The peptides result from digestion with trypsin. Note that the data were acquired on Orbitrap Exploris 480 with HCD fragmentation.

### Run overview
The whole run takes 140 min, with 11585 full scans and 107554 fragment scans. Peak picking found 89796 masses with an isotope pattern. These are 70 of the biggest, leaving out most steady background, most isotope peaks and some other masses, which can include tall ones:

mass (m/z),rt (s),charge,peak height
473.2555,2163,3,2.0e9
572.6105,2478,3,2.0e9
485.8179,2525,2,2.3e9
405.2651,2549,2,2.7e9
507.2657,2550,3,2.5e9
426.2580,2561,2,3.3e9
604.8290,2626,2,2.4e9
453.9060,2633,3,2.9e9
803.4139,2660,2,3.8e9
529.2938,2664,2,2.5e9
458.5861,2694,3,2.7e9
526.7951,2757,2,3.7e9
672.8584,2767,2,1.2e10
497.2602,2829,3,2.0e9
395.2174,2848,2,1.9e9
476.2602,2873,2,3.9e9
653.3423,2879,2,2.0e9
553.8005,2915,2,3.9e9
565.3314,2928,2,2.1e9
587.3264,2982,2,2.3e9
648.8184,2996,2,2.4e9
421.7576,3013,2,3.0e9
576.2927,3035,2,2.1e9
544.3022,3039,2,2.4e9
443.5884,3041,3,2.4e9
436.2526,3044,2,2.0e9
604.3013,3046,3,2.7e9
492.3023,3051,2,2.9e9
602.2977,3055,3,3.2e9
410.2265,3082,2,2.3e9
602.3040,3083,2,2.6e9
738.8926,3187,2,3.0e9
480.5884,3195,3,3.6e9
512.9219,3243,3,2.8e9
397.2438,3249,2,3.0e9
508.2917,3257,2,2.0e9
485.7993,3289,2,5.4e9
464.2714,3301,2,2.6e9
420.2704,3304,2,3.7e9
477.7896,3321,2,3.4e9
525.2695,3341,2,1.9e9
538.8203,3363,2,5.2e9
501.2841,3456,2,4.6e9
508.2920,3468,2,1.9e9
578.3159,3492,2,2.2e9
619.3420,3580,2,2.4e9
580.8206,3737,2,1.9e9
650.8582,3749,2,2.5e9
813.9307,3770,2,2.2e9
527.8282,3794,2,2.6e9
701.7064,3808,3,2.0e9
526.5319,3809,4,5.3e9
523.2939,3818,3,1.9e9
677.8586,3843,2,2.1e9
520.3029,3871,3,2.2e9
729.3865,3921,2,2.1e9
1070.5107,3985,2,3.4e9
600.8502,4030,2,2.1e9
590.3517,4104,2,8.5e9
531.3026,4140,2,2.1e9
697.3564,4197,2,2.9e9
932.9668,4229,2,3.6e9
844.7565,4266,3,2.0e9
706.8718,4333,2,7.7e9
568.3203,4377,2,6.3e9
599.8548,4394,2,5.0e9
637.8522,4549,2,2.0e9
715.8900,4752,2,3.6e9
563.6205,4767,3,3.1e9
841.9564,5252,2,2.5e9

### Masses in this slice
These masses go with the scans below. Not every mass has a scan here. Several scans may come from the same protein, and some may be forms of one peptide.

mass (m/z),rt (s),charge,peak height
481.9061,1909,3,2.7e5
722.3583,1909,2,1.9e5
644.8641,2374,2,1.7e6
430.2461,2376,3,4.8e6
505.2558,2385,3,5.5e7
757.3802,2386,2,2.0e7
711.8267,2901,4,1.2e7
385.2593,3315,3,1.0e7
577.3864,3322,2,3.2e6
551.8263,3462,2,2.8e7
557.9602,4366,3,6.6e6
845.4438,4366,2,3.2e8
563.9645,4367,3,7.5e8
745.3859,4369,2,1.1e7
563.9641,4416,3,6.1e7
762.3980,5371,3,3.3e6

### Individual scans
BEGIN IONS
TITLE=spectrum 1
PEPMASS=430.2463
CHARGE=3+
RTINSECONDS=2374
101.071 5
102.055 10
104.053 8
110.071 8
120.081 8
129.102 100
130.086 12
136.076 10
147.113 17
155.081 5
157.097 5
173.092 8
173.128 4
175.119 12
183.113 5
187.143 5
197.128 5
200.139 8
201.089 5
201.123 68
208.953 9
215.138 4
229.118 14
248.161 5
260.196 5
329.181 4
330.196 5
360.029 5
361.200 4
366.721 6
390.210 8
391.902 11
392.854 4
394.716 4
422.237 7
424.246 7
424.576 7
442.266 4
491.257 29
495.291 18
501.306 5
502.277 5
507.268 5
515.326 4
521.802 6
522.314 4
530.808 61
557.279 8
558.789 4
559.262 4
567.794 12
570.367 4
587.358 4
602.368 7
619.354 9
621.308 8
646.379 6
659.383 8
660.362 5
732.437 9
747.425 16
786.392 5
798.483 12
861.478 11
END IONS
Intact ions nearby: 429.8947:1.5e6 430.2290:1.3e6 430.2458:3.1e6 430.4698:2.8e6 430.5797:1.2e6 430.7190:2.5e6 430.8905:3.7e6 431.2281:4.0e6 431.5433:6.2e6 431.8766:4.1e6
Suggested sequence: DLAKELKTNTR
Probability: 0.99
Other possibilities: none
Source protein: AraC family transcriptional regulator (DW712_13825, A0A414L7K8, Bacteroides intestinalis)
Peaks accounted for: 175.119 (y1), 390.210 (y3), 491.257 (y4), 619.354 (y5), 732.437 (y6), 366.721 (y6^2+), 861.478 (y7), 495.291 (y8^2+), 530.808 (y9^2+), 587.358 (y10^2+), 391.902 (y10^3+), 229.118 (b2), 422.237 (y7-H2O^2+), 521.802 (y9-H2O^2+), 201.123 (a2), 424.246 (parent-H2O^3+), 200.139 (internal-AK), 329.181 (internal-AKE), 442.266 (internal-LAKE), 102.055 (Imm-E)

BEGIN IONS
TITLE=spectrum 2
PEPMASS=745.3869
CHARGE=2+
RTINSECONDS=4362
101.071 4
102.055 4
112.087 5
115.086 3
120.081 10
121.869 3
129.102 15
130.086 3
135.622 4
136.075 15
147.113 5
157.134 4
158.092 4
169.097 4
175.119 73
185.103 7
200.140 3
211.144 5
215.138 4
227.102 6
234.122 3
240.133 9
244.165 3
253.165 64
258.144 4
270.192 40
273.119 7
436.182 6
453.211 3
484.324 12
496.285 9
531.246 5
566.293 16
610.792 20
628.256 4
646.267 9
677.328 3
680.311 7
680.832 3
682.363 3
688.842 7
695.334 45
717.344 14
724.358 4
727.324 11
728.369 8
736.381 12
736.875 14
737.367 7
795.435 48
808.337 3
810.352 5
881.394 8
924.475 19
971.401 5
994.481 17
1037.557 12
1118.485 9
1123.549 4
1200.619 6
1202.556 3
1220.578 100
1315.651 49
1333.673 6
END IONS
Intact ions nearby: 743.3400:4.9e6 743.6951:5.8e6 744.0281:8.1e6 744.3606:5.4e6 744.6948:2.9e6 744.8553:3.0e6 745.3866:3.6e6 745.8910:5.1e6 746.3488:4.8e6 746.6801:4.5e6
Suggested sequence: IRPELADELYDR
Probability: 0.99
Other possibilities: none
Source protein: AraC family transcriptional regulator (DW712_13825, A0A414L7K8, Bacteroides intestinalis)
Peaks accounted for: 175.119 (y1), 453.211 (y3), 566.293 (y4), 695.334 (y5), 881.394 (y7), 994.481 (y8), 1220.578 (y10), 610.792 (y10^2+), 688.842 (y11^2+), 270.192 (b2), 496.285 (b4), 795.435 (b7), 924.475 (b8), 1037.557 (b9), 1200.619 (b10), 1315.651 (b11), 158.092 (y1-NH3), 273.119 (y2-NH3), 436.182 (y3-NH3), 677.328 (y5-H2O), 1202.556 (y10-H2O), 253.165 (b2-NH3), 736.381 (parent-H2O^2+), 736.875 (parent-NH3^2+), 227.102 (internal-PE), 102.055 (Imm-E), 112.087 (Imm-R-NH3), 136.075 (Imm-Y)

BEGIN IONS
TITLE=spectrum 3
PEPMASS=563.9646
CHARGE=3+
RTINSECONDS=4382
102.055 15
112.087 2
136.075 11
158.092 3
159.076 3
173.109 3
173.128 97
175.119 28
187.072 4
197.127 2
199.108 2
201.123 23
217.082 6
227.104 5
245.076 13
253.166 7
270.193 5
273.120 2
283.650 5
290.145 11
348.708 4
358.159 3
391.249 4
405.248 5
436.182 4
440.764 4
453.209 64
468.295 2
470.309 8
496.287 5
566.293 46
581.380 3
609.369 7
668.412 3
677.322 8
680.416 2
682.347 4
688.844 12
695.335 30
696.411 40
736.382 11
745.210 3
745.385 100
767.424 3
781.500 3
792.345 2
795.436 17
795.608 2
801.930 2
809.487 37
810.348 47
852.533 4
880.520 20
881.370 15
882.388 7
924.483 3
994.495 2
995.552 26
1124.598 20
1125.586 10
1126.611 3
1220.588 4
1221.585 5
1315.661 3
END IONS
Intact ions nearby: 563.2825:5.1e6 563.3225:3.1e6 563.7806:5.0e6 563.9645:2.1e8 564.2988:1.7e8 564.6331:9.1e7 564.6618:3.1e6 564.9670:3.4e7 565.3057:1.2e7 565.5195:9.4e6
Compared with scan 2, this peptide measures about 200.11 Da heavier. The two peak together, so the shorter may have broken off the longer in the ion source. Shared peaks include that scan's y1, y3, y4, y5, y8, y10 and y11^2+. Moved by the same mass: scan 2's b2 to 470.309 (b4 here), b4 to 696.411 (b6 here), b7 to 995.552 (b9 here), b8 to 1124.598 (b10 here).
Suggested sequence: SLIRPELADELYDR
Probability: 0.99
Other possibilities: none
Source protein: AraC family transcriptional regulator (DW712_13825, A0A414L7K8, Bacteroides intestinalis)
Peaks accounted for: 175.119 (y1), 290.145 (y2), 453.209 (y3), 227.104 (y3^2+), 566.293 (y4), 283.650 (y4^2+), 695.335 (y5), 994.495 (y8), 1220.588 (y10), 688.844 (y11^2+), 745.385 (y12^2+), 801.930 (y13^2+), 201.123 (b2), 470.309 (b4), 696.411 (b6), 348.708 (b6^2+), 809.487 (b7), 405.248 (b7^2+), 880.520 (b8), 440.764 (b8^2+), 995.552 (b9), 1124.598 (b10), 158.092 (y1-NH3), 273.120 (y2-NH3), 436.182 (y3-NH3), 677.322 (y5-H2O), 792.345 (y6-H2O), 736.382 (y12-H2O^2+), 173.128 (a2), 668.412 (a6), 852.533 (a8), 159.076 (internal-AD-CO), 187.072 (internal-AD), 217.082 (internal-DE-CO), 245.076 (internal-DE), 270.193 (internal-IR), 358.159 (internal-DEL), 496.287 (internal-IRPE), 102.055 (Imm-E), 112.087 (Imm-R-NH3), 136.075 (Imm-Y), 1221.585 (y10 isotope)

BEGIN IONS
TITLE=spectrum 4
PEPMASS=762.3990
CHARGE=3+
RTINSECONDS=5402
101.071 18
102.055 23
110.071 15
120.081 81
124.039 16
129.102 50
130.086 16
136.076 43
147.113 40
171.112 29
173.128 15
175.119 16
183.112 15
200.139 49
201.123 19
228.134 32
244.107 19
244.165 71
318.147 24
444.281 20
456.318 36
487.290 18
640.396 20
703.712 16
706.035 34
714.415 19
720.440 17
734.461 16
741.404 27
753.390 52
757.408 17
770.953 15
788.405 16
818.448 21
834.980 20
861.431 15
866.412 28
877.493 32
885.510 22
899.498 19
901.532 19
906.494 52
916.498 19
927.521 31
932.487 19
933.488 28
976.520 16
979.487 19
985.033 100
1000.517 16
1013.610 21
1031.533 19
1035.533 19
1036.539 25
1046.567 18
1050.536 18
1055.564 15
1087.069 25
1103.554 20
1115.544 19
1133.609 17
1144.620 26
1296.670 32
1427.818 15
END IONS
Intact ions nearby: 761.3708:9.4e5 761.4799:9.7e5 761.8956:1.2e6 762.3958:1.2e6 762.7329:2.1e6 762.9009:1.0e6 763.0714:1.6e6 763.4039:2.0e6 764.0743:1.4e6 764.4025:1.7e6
Suggested sequence: LTSSYQVDFVAEVGQPLGVFK at M+1
Probability: 0.25
Other possibilities: AIRNLGC(+57.02)FPDNNVM(+15.99)LRHLK at M+1 (0.05); something unlisted (0.70)
More than one sequence is compatible with the scan.
Source protein: SusC/RagA family TonB-linked outer membrane protein (GKD59_21755, A0A7K0GMU4, Parabacteroides distasonis), if the peptide is right
Peaks accounted for, taking the likeliest candidate: 147.113 (y1), 1144.620 (y11), 753.390 (y14^2+), 1035.533 (y19^2+), 129.102 (y1-H2O), 130.086 (y1-NH3), 927.521 (y9-NH3), 101.071 (Imm-Q), 102.055 (Imm-E), 120.081 (Imm-F), 136.076 (Imm-Y)

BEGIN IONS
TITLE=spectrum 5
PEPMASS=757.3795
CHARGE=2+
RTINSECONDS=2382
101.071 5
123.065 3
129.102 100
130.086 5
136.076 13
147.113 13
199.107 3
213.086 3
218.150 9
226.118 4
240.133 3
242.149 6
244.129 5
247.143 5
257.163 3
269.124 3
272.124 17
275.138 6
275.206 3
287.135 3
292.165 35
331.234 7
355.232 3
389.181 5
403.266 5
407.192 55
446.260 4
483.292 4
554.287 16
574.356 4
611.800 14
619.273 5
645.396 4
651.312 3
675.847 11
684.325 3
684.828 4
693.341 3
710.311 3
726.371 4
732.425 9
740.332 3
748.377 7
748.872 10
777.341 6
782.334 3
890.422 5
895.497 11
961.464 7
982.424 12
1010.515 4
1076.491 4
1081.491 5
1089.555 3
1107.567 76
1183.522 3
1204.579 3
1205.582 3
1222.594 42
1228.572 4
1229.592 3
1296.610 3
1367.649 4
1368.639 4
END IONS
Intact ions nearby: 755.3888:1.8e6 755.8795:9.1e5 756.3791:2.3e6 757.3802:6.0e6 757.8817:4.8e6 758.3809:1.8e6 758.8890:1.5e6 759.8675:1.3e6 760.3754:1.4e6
Suggested sequence: YKDPDYSAKDLAK
Probability: 0.99
Other possibilities: none
Source protein: AraC family transcriptional regulator (DW712_13825, A0A414L7K8, Bacteroides intestinalis)
Peaks accounted for: 147.113 (y1), 218.150 (y2), 331.234 (y3), 446.260 (y4), 574.356 (y5), 645.396 (y6), 732.425 (y7), 1010.515 (y9), 1107.567 (y10), 554.287 (y10^2+), 1222.594 (y11), 611.800 (y11^2+), 675.847 (y12^2+), 292.165 (b2), 407.192 (b3), 619.273 (b5), 782.334 (b6), 1183.522 (b10), 1296.610 (b11), 1367.649 (b12), 684.325 (b12^2+), 129.102 (y1-H2O), 130.086 (y1-NH3), 1089.555 (y10-H2O), 1204.579 (y11-H2O), 275.138 (b2-NH3), 389.181 (b3-H2O), 748.377 (parent-H2O^2+), 748.872 (parent-NH3^2+), 213.086 (internal-DP), 244.129 (internal-KD), 136.076 (Imm-Y), 684.828 (b12^2+ isotope), 1205.582 (y11-H2O isotope)

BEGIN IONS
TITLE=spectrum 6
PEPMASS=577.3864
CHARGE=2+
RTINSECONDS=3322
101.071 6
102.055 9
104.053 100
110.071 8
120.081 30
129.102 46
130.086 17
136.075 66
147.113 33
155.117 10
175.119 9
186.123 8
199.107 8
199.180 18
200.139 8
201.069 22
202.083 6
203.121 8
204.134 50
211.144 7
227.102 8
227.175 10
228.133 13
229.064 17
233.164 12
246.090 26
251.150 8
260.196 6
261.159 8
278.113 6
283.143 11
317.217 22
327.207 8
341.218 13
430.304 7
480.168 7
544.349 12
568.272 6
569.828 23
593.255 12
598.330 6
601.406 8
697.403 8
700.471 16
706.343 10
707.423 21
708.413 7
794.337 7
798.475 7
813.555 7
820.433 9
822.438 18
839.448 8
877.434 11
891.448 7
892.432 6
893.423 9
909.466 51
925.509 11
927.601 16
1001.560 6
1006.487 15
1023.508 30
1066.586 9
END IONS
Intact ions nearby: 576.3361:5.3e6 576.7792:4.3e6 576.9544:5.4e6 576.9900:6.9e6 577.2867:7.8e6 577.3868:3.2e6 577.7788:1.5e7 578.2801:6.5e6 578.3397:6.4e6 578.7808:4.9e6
Suggested sequence: ILNIVVVQKK
Probability: 0.90
Other possibilities: none
Source protein: AraC family transcriptional regulator (DW712_13825, A0A414L7K8, Bacteroides intestinalis)
Peaks accounted for: 147.113 (y1), 601.406 (y5), 700.471 (y6), 813.555 (y7), 927.601 (y8), 227.175 (b2), 341.218 (b3), 129.102 (y1-H2O), 130.086 (y1-NH3), 199.180 (a2), 101.071 (Imm-Q)
Likely interfering peptide: MNSDYNLIGK [z=2] - 204.134 (y2), 246.090 (b2), 317.217 (y3), 430.304 (y4), 544.349 (y5), 822.438 (y7), 909.466 (y8), 1023.508 (y9)

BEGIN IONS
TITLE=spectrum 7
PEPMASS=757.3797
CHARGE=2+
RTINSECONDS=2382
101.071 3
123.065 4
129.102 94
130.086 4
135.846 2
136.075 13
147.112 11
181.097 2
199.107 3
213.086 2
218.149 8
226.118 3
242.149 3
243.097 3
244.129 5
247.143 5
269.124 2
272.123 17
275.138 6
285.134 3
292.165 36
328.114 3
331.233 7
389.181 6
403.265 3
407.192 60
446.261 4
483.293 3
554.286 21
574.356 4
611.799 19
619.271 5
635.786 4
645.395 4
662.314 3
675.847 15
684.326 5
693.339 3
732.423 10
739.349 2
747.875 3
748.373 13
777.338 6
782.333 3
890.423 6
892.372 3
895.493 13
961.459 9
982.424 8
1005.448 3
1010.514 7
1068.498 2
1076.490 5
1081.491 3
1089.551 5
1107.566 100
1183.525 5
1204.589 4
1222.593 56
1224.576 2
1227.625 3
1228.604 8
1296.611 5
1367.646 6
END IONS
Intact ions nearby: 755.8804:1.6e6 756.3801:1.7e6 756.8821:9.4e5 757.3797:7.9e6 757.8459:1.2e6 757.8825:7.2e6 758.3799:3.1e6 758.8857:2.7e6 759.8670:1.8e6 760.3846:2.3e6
Same precursor as scan 5 and at about the same time. Shared peaks include that scan's y6, y7, y9, y10, y10^2+, y11, y11^2+ and y12^2+.
Suggested sequence: YKDPDYSAKDLAK
Probability: 0.99
Other possibilities: none
Source protein: AraC family transcriptional regulator (DW712_13825, A0A414L7K8, Bacteroides intestinalis)
Peaks accounted for: 147.112 (y1), 218.149 (y2), 331.233 (y3), 446.261 (y4), 574.356 (y5), 645.395 (y6), 732.423 (y7), 895.493 (y8), 1010.514 (y9), 1107.566 (y10), 554.286 (y10^2+), 1222.593 (y11), 611.799 (y11^2+), 675.847 (y12^2+), 292.165 (b2), 407.192 (b3), 619.271 (b5), 782.333 (b6), 1068.498 (b9), 1183.525 (b10), 1296.611 (b11), 1367.646 (b12), 684.326 (b12^2+), 129.102 (y1-H2O), 130.086 (y1-NH3), 1089.551 (y10-H2O), 1204.589 (y11-H2O), 275.138 (b2-NH3), 389.181 (b3-H2O), 748.373 (parent-H2O^2+), 213.086 (internal-DP), 244.129 (internal-KD), 328.114 (internal-DPD), 662.314 (internal-PDYSAK), 136.075 (Imm-Y)

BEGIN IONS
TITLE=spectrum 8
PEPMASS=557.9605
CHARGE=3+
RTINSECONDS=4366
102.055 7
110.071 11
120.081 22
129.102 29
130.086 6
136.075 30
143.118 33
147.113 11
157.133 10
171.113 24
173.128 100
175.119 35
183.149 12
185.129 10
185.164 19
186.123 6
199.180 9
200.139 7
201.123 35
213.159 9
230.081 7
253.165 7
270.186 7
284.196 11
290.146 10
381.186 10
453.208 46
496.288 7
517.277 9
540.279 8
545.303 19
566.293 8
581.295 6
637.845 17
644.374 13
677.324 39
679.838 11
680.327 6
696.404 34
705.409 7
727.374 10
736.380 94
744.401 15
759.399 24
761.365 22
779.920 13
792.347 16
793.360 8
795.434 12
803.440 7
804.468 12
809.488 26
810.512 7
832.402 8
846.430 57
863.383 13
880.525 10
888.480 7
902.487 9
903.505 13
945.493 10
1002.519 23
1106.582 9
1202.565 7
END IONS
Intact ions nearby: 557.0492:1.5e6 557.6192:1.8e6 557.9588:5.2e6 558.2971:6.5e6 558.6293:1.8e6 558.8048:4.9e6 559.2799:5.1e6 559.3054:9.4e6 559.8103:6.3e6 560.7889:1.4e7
Compared with scan 3, this peptide measures about 18.01 Da lighter. The peaks in common include that scan's b2, b6, b7, b8, y1, y2, y3 and y4. Shifted by that mass, divided by the ion's charge: that scan's b10 to 1106.582, y5 to 677.324, y10 to 1202.565, y11^2+ to 679.838, y12^2+ to 736.380.
Suggested sequence: SLIRPELADE(-18.01)LYDR
Probability: 0.80
Other possibilities: SLIRPELAD(-18.01)ELYDR (0.10)
The site of the modification is ambiguous.
Source protein: AraC family transcriptional regulator (DW712_13825, A0A414L7K8, Bacteroides intestinalis)
Peaks accounted for, taking the likeliest candidate: 175.119 (y1), 290.146 (y2), 453.208 (y3), 566.293 (y4), 677.324 (y5), 792.347 (y6), 863.383 (y7), 1202.565 (y10), 679.838 (y11^2+), 736.380 (y12^2+), 201.123 (b2), 696.404 (b6), 809.488 (b7), 880.525 (b8), 1106.582 (b10), 727.374 (y12-H2O^2+), 173.128 (a2), 157.133 (internal-LA-CO), 185.129 (internal-LA), 496.288 (internal-IRPE), 102.055 (Imm-E), 136.075 (Imm-Y)

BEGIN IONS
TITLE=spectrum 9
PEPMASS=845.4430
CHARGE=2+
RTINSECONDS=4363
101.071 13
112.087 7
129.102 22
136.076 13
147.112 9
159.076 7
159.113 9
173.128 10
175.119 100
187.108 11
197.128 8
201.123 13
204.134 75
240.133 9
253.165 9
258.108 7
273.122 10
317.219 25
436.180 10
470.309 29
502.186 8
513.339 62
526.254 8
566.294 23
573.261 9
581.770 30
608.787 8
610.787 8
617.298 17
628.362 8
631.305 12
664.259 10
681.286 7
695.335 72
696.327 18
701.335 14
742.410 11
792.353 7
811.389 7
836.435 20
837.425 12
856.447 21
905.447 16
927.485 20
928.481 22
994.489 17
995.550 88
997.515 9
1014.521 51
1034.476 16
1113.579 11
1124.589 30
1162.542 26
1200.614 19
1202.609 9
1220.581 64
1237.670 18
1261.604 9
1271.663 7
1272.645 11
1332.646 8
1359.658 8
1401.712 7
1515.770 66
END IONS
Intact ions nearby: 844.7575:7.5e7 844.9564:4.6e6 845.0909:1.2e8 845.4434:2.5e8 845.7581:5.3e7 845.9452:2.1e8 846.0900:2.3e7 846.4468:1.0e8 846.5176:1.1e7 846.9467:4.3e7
The same neutral mass as scan 3, at another charge and at about the same time. Recurring here: that scan's b4, b9, b10, y1, y4, y5, y8 and y10.
Suggested sequence: SLIRPELADELYDR
Probability: 0.99
Other possibilities: none
Source protein: AraC family transcriptional regulator (DW712_13825, A0A414L7K8, Bacteroides intestinalis)
Peaks accounted for: 175.119 (y1), 566.294 (y4), 695.335 (y5), 994.489 (y8), 1220.581 (y10), 610.787 (y10^2+), 201.123 (b2), 470.309 (b4), 995.550 (b9), 1124.589 (b10), 1237.670 (b11), 1515.770 (b13), 273.122 (y2-NH3), 436.180 (y3-NH3), 792.353 (y6-H2O), 1359.658 (y11-NH3), 173.128 (a2), 836.435 (parent-H2O^2+), 526.254 (internal-PELAD), 112.087 (Imm-R-NH3), 136.076 (Imm-Y)
Likely interfering peptide: VGDNYDKIEQVASVSANNDPVIGK [z=3] - 147.112 (y1), 204.134 (y2), 317.219 (y3), 513.339 (y5), 628.362 (y6), 664.259 (b6), 742.410 (y7), 856.447 (y8), 927.485 (y9), 1014.521 (y10), 1034.476 (b9), 1162.542 (b10), 1200.614 (y12), 1261.604 (b11), 1271.663 (y13), 1332.646 (b12)

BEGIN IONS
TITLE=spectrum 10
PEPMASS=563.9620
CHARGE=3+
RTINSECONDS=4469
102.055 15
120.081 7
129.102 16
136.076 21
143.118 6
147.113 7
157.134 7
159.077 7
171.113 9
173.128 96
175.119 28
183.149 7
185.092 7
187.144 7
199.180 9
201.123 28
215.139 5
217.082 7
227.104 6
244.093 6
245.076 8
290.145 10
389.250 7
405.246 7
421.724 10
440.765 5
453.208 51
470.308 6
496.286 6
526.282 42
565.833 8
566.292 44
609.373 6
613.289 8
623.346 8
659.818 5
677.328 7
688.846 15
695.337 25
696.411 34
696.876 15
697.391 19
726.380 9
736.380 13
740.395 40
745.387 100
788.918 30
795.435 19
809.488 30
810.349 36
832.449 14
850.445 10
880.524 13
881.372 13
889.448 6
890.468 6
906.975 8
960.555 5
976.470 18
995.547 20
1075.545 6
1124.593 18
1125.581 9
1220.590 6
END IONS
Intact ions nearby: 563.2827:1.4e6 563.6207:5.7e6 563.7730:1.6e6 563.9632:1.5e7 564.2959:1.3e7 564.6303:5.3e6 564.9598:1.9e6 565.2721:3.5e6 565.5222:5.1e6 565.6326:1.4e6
Same neutral mass as scan 9, in a different charge state, but 2 min later. Recurring here: that scan's b2, b4, b9, b10, y1, y4 and y5.
Suggested sequence: SLIRPELADELYDR
Probability: 0.99
Other possibilities: none
Source protein: AraC family transcriptional regulator (DW712_13825, A0A414L7K8, Bacteroides intestinalis)
Peaks accounted for: 175.119 (y1), 290.145 (y2), 453.208 (y3), 566.292 (y4), 695.337 (y5), 688.846 (y11^2+), 745.387 (y12^2+), 201.123 (b2), 470.308 (b4), 809.488 (b7), 405.246 (b7^2+), 880.524 (b8), 440.765 (b8^2+), 995.547 (b9), 1124.593 (b10), 677.328 (y5-H2O), 976.470 (y8-H2O), 736.380 (y12-H2O^2+), 173.128 (a2), 217.082 (internal-DE-CO), 227.104 (internal-PE), 245.076 (internal-DE), 496.286 (internal-IRPE), 102.055 (Imm-E), 136.076 (Imm-Y)

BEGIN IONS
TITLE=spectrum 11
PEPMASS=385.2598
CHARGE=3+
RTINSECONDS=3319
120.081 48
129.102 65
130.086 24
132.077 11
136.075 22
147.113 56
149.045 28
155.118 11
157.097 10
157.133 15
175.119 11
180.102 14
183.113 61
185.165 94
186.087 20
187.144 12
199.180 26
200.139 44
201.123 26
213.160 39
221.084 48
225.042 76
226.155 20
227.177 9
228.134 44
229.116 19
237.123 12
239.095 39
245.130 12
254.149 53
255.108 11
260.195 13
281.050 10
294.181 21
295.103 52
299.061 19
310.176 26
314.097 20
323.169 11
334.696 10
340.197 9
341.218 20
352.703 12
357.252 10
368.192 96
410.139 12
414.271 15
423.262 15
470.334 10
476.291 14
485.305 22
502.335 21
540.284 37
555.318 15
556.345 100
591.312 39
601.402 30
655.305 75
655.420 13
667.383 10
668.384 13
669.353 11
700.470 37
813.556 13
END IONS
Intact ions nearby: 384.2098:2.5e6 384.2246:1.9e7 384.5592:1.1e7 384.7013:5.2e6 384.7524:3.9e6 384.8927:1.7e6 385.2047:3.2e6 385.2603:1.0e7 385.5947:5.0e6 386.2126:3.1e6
Same neutral mass as scan 6, in a different charge state and at about the same time. The peaks in common include that scan's b2, b3, y1, y5, y6 and y7.
Suggested sequence: ILNIVVVQKK
Probability: 0.90
Other possibilities: none
Source protein: AraC family transcriptional regulator (DW712_13825, A0A414L7K8, Bacteroides intestinalis)
Peaks accounted for: 147.113 (y1), 502.335 (y4), 601.402 (y5), 700.470 (y6), 813.556 (y7), 227.177 (b2), 341.218 (b3), 129.102 (y1-H2O), 130.086 (y1-NH3), 485.305 (y4-NH3), 199.180 (a2)

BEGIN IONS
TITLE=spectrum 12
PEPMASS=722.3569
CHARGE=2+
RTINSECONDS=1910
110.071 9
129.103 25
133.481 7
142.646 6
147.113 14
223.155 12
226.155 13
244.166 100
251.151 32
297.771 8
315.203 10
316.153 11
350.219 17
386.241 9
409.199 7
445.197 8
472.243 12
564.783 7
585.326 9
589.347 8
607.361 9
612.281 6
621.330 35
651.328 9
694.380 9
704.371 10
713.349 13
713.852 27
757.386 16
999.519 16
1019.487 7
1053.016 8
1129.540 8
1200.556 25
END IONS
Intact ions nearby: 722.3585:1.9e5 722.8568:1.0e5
Suggested sequence: SDLENKNQEAAPK
Probability: 0.99
Other possibilities: none
Source protein: AraC family transcriptional regulator (DW712_13825, A0A414L7K8, Bacteroides intestinalis)
Peaks accounted for: 147.113 (y1), 244.166 (y2), 315.203 (y3), 386.241 (y4), 757.386 (y7), 999.519 (y9), 564.783 (y10^2+), 621.330 (y11^2+), 316.153 (b3), 445.197 (b4), 1200.556 (b11), 129.103 (y1-H2O), 226.155 (y2-H2O), 713.349 (parent-H2O^2+), 713.852 (parent-NH3^2+)

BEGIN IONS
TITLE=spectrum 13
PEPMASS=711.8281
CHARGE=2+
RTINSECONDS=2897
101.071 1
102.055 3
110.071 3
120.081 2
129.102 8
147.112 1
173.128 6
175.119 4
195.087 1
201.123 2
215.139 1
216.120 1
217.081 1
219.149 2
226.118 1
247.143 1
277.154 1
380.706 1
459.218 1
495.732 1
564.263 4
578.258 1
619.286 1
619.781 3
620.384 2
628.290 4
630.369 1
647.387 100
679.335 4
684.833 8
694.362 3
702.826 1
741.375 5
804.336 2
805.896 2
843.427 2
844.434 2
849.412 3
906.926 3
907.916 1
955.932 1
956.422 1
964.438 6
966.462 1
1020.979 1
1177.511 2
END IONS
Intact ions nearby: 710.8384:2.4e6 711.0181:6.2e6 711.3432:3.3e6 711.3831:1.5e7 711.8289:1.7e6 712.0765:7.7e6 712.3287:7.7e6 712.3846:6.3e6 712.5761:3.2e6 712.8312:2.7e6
Suggested sequence: SDGVLPGDADSYAR
Probability: 0.35
Other possibilities: something unlisted (0.65)
Source protein: SusC/RagA family TonB-linked outer membrane protein (GKD59_21755, A0A7K0GMU4, Parabacteroides distasonis), if the peptide is right
Peaks accounted for: 175.119 (y1), 1177.511 (b12), 702.826 (parent-H2O^2+)

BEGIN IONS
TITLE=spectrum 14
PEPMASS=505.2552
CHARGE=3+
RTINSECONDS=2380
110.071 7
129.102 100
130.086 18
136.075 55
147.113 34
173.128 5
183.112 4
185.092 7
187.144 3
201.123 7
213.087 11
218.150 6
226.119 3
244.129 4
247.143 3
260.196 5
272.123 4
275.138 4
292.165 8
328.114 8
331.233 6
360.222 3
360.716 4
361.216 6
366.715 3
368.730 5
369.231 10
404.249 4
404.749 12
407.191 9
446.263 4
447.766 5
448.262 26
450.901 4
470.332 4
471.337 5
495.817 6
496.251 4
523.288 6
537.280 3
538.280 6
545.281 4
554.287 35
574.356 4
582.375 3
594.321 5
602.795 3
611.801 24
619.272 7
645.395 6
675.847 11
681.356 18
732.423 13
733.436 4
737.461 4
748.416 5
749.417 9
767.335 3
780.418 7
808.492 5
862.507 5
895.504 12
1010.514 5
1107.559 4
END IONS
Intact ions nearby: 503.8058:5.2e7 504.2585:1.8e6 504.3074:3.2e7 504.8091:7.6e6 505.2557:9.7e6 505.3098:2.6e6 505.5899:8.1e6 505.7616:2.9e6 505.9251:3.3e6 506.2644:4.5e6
Same neutral mass as scan 5, at another charge and at about the same time. Shared peaks include that scan's y5, y6, y7, y9, y10, y10^2+, y11^2+ and y12^2+.
Suggested sequence: YKDPDYSAKDLAK
Probability: 0.99
Other possibilities: none
Source protein: AraC family transcriptional regulator (DW712_13825, A0A414L7K8, Bacteroides intestinalis)
Peaks accounted for: 147.113 (y1), 218.150 (y2), 331.233 (y3), 446.263 (y4), 574.356 (y5), 645.395 (y6), 732.423 (y7), 366.715 (y7^2+), 1010.514 (y9), 1107.559 (y10), 554.287 (y10^2+), 611.801 (y11^2+), 675.847 (y12^2+), 450.901 (y12^3+), 292.165 (b2), 407.191 (b3), 619.272 (b5), 129.102 (y1-H2O), 130.086 (y1-NH3), 201.123 (y2-NH3), 545.281 (y10-H2O^2+), 602.795 (y11-H2O^2+), 275.138 (b2-NH3), 185.092 (internal-DP-CO), 213.087 (internal-DP), 244.129 (internal-KD), 328.114 (internal-DPD), 136.075 (Imm-Y)
Likely interfering peptide: ETVSAYAAAK [z=2] - 360.222 (y4), 523.288 (y5), 594.321 (y6), 681.356 (y7), 780.418 (y8)

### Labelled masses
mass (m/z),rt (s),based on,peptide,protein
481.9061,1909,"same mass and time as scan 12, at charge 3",SDLENKNQEAAPK,AraC family transcriptional regulator (A0A414L7K8)
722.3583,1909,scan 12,SDLENKNQEAAPK,AraC family transcriptional regulator (A0A414L7K8)
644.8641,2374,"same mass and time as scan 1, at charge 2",DLAKELKTNTR,AraC family transcriptional regulator (A0A414L7K8)
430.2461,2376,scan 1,DLAKELKTNTR,AraC family transcriptional regulator (A0A414L7K8)
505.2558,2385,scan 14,YKDPDYSAKDLAK,AraC family transcriptional regulator (A0A414L7K8)
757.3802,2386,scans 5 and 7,YKDPDYSAKDLAK,AraC family transcriptional regulator (A0A414L7K8)
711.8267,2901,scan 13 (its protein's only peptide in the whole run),SDGVLPGDADSYAR (only a guess),"SusC/RagA family TonB-linked outer membrane protein (A0A7K0GMU4), if the peptide is right (rests on one peptide)"
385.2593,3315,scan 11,ILNIVVVQKK,AraC family transcriptional regulator (A0A414L7K8)
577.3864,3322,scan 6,ILNIVVVQKK,AraC family transcriptional regulator (A0A414L7K8)
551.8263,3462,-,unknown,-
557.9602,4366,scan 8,SLIRPELADE(-18.01)LYDR (site uncertain),AraC family transcriptional regulator (A0A414L7K8)
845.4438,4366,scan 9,SLIRPELADELYDR,AraC family transcriptional regulator (A0A414L7K8)
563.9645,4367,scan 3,SLIRPELADELYDR,AraC family transcriptional regulator (A0A414L7K8)
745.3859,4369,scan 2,IRPELADELYDR,AraC family transcriptional regulator (A0A414L7K8)
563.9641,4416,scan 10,SLIRPELADELYDR,AraC family transcriptional regulator (A0A414L7K8)
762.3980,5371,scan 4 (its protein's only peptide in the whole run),LTSSYQVDFVAEVGQPLGVFK at M+1 (only a guess),"SusC/RagA family TonB-linked outer membrane protein (A0A7K0GMU4), if the peptide is right (rests on one peptide)"

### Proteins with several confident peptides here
- Scans 1, 2, 3, 5, 6, 7, 8, 9, 10, 11, 12 and 14: 6 peptides of AraC family transcriptional regulator (DW712_13825, A0A414L7K8, Bacteroides intestinalis). These scans cover residues 2-14 and 32-75 of its 154 residues.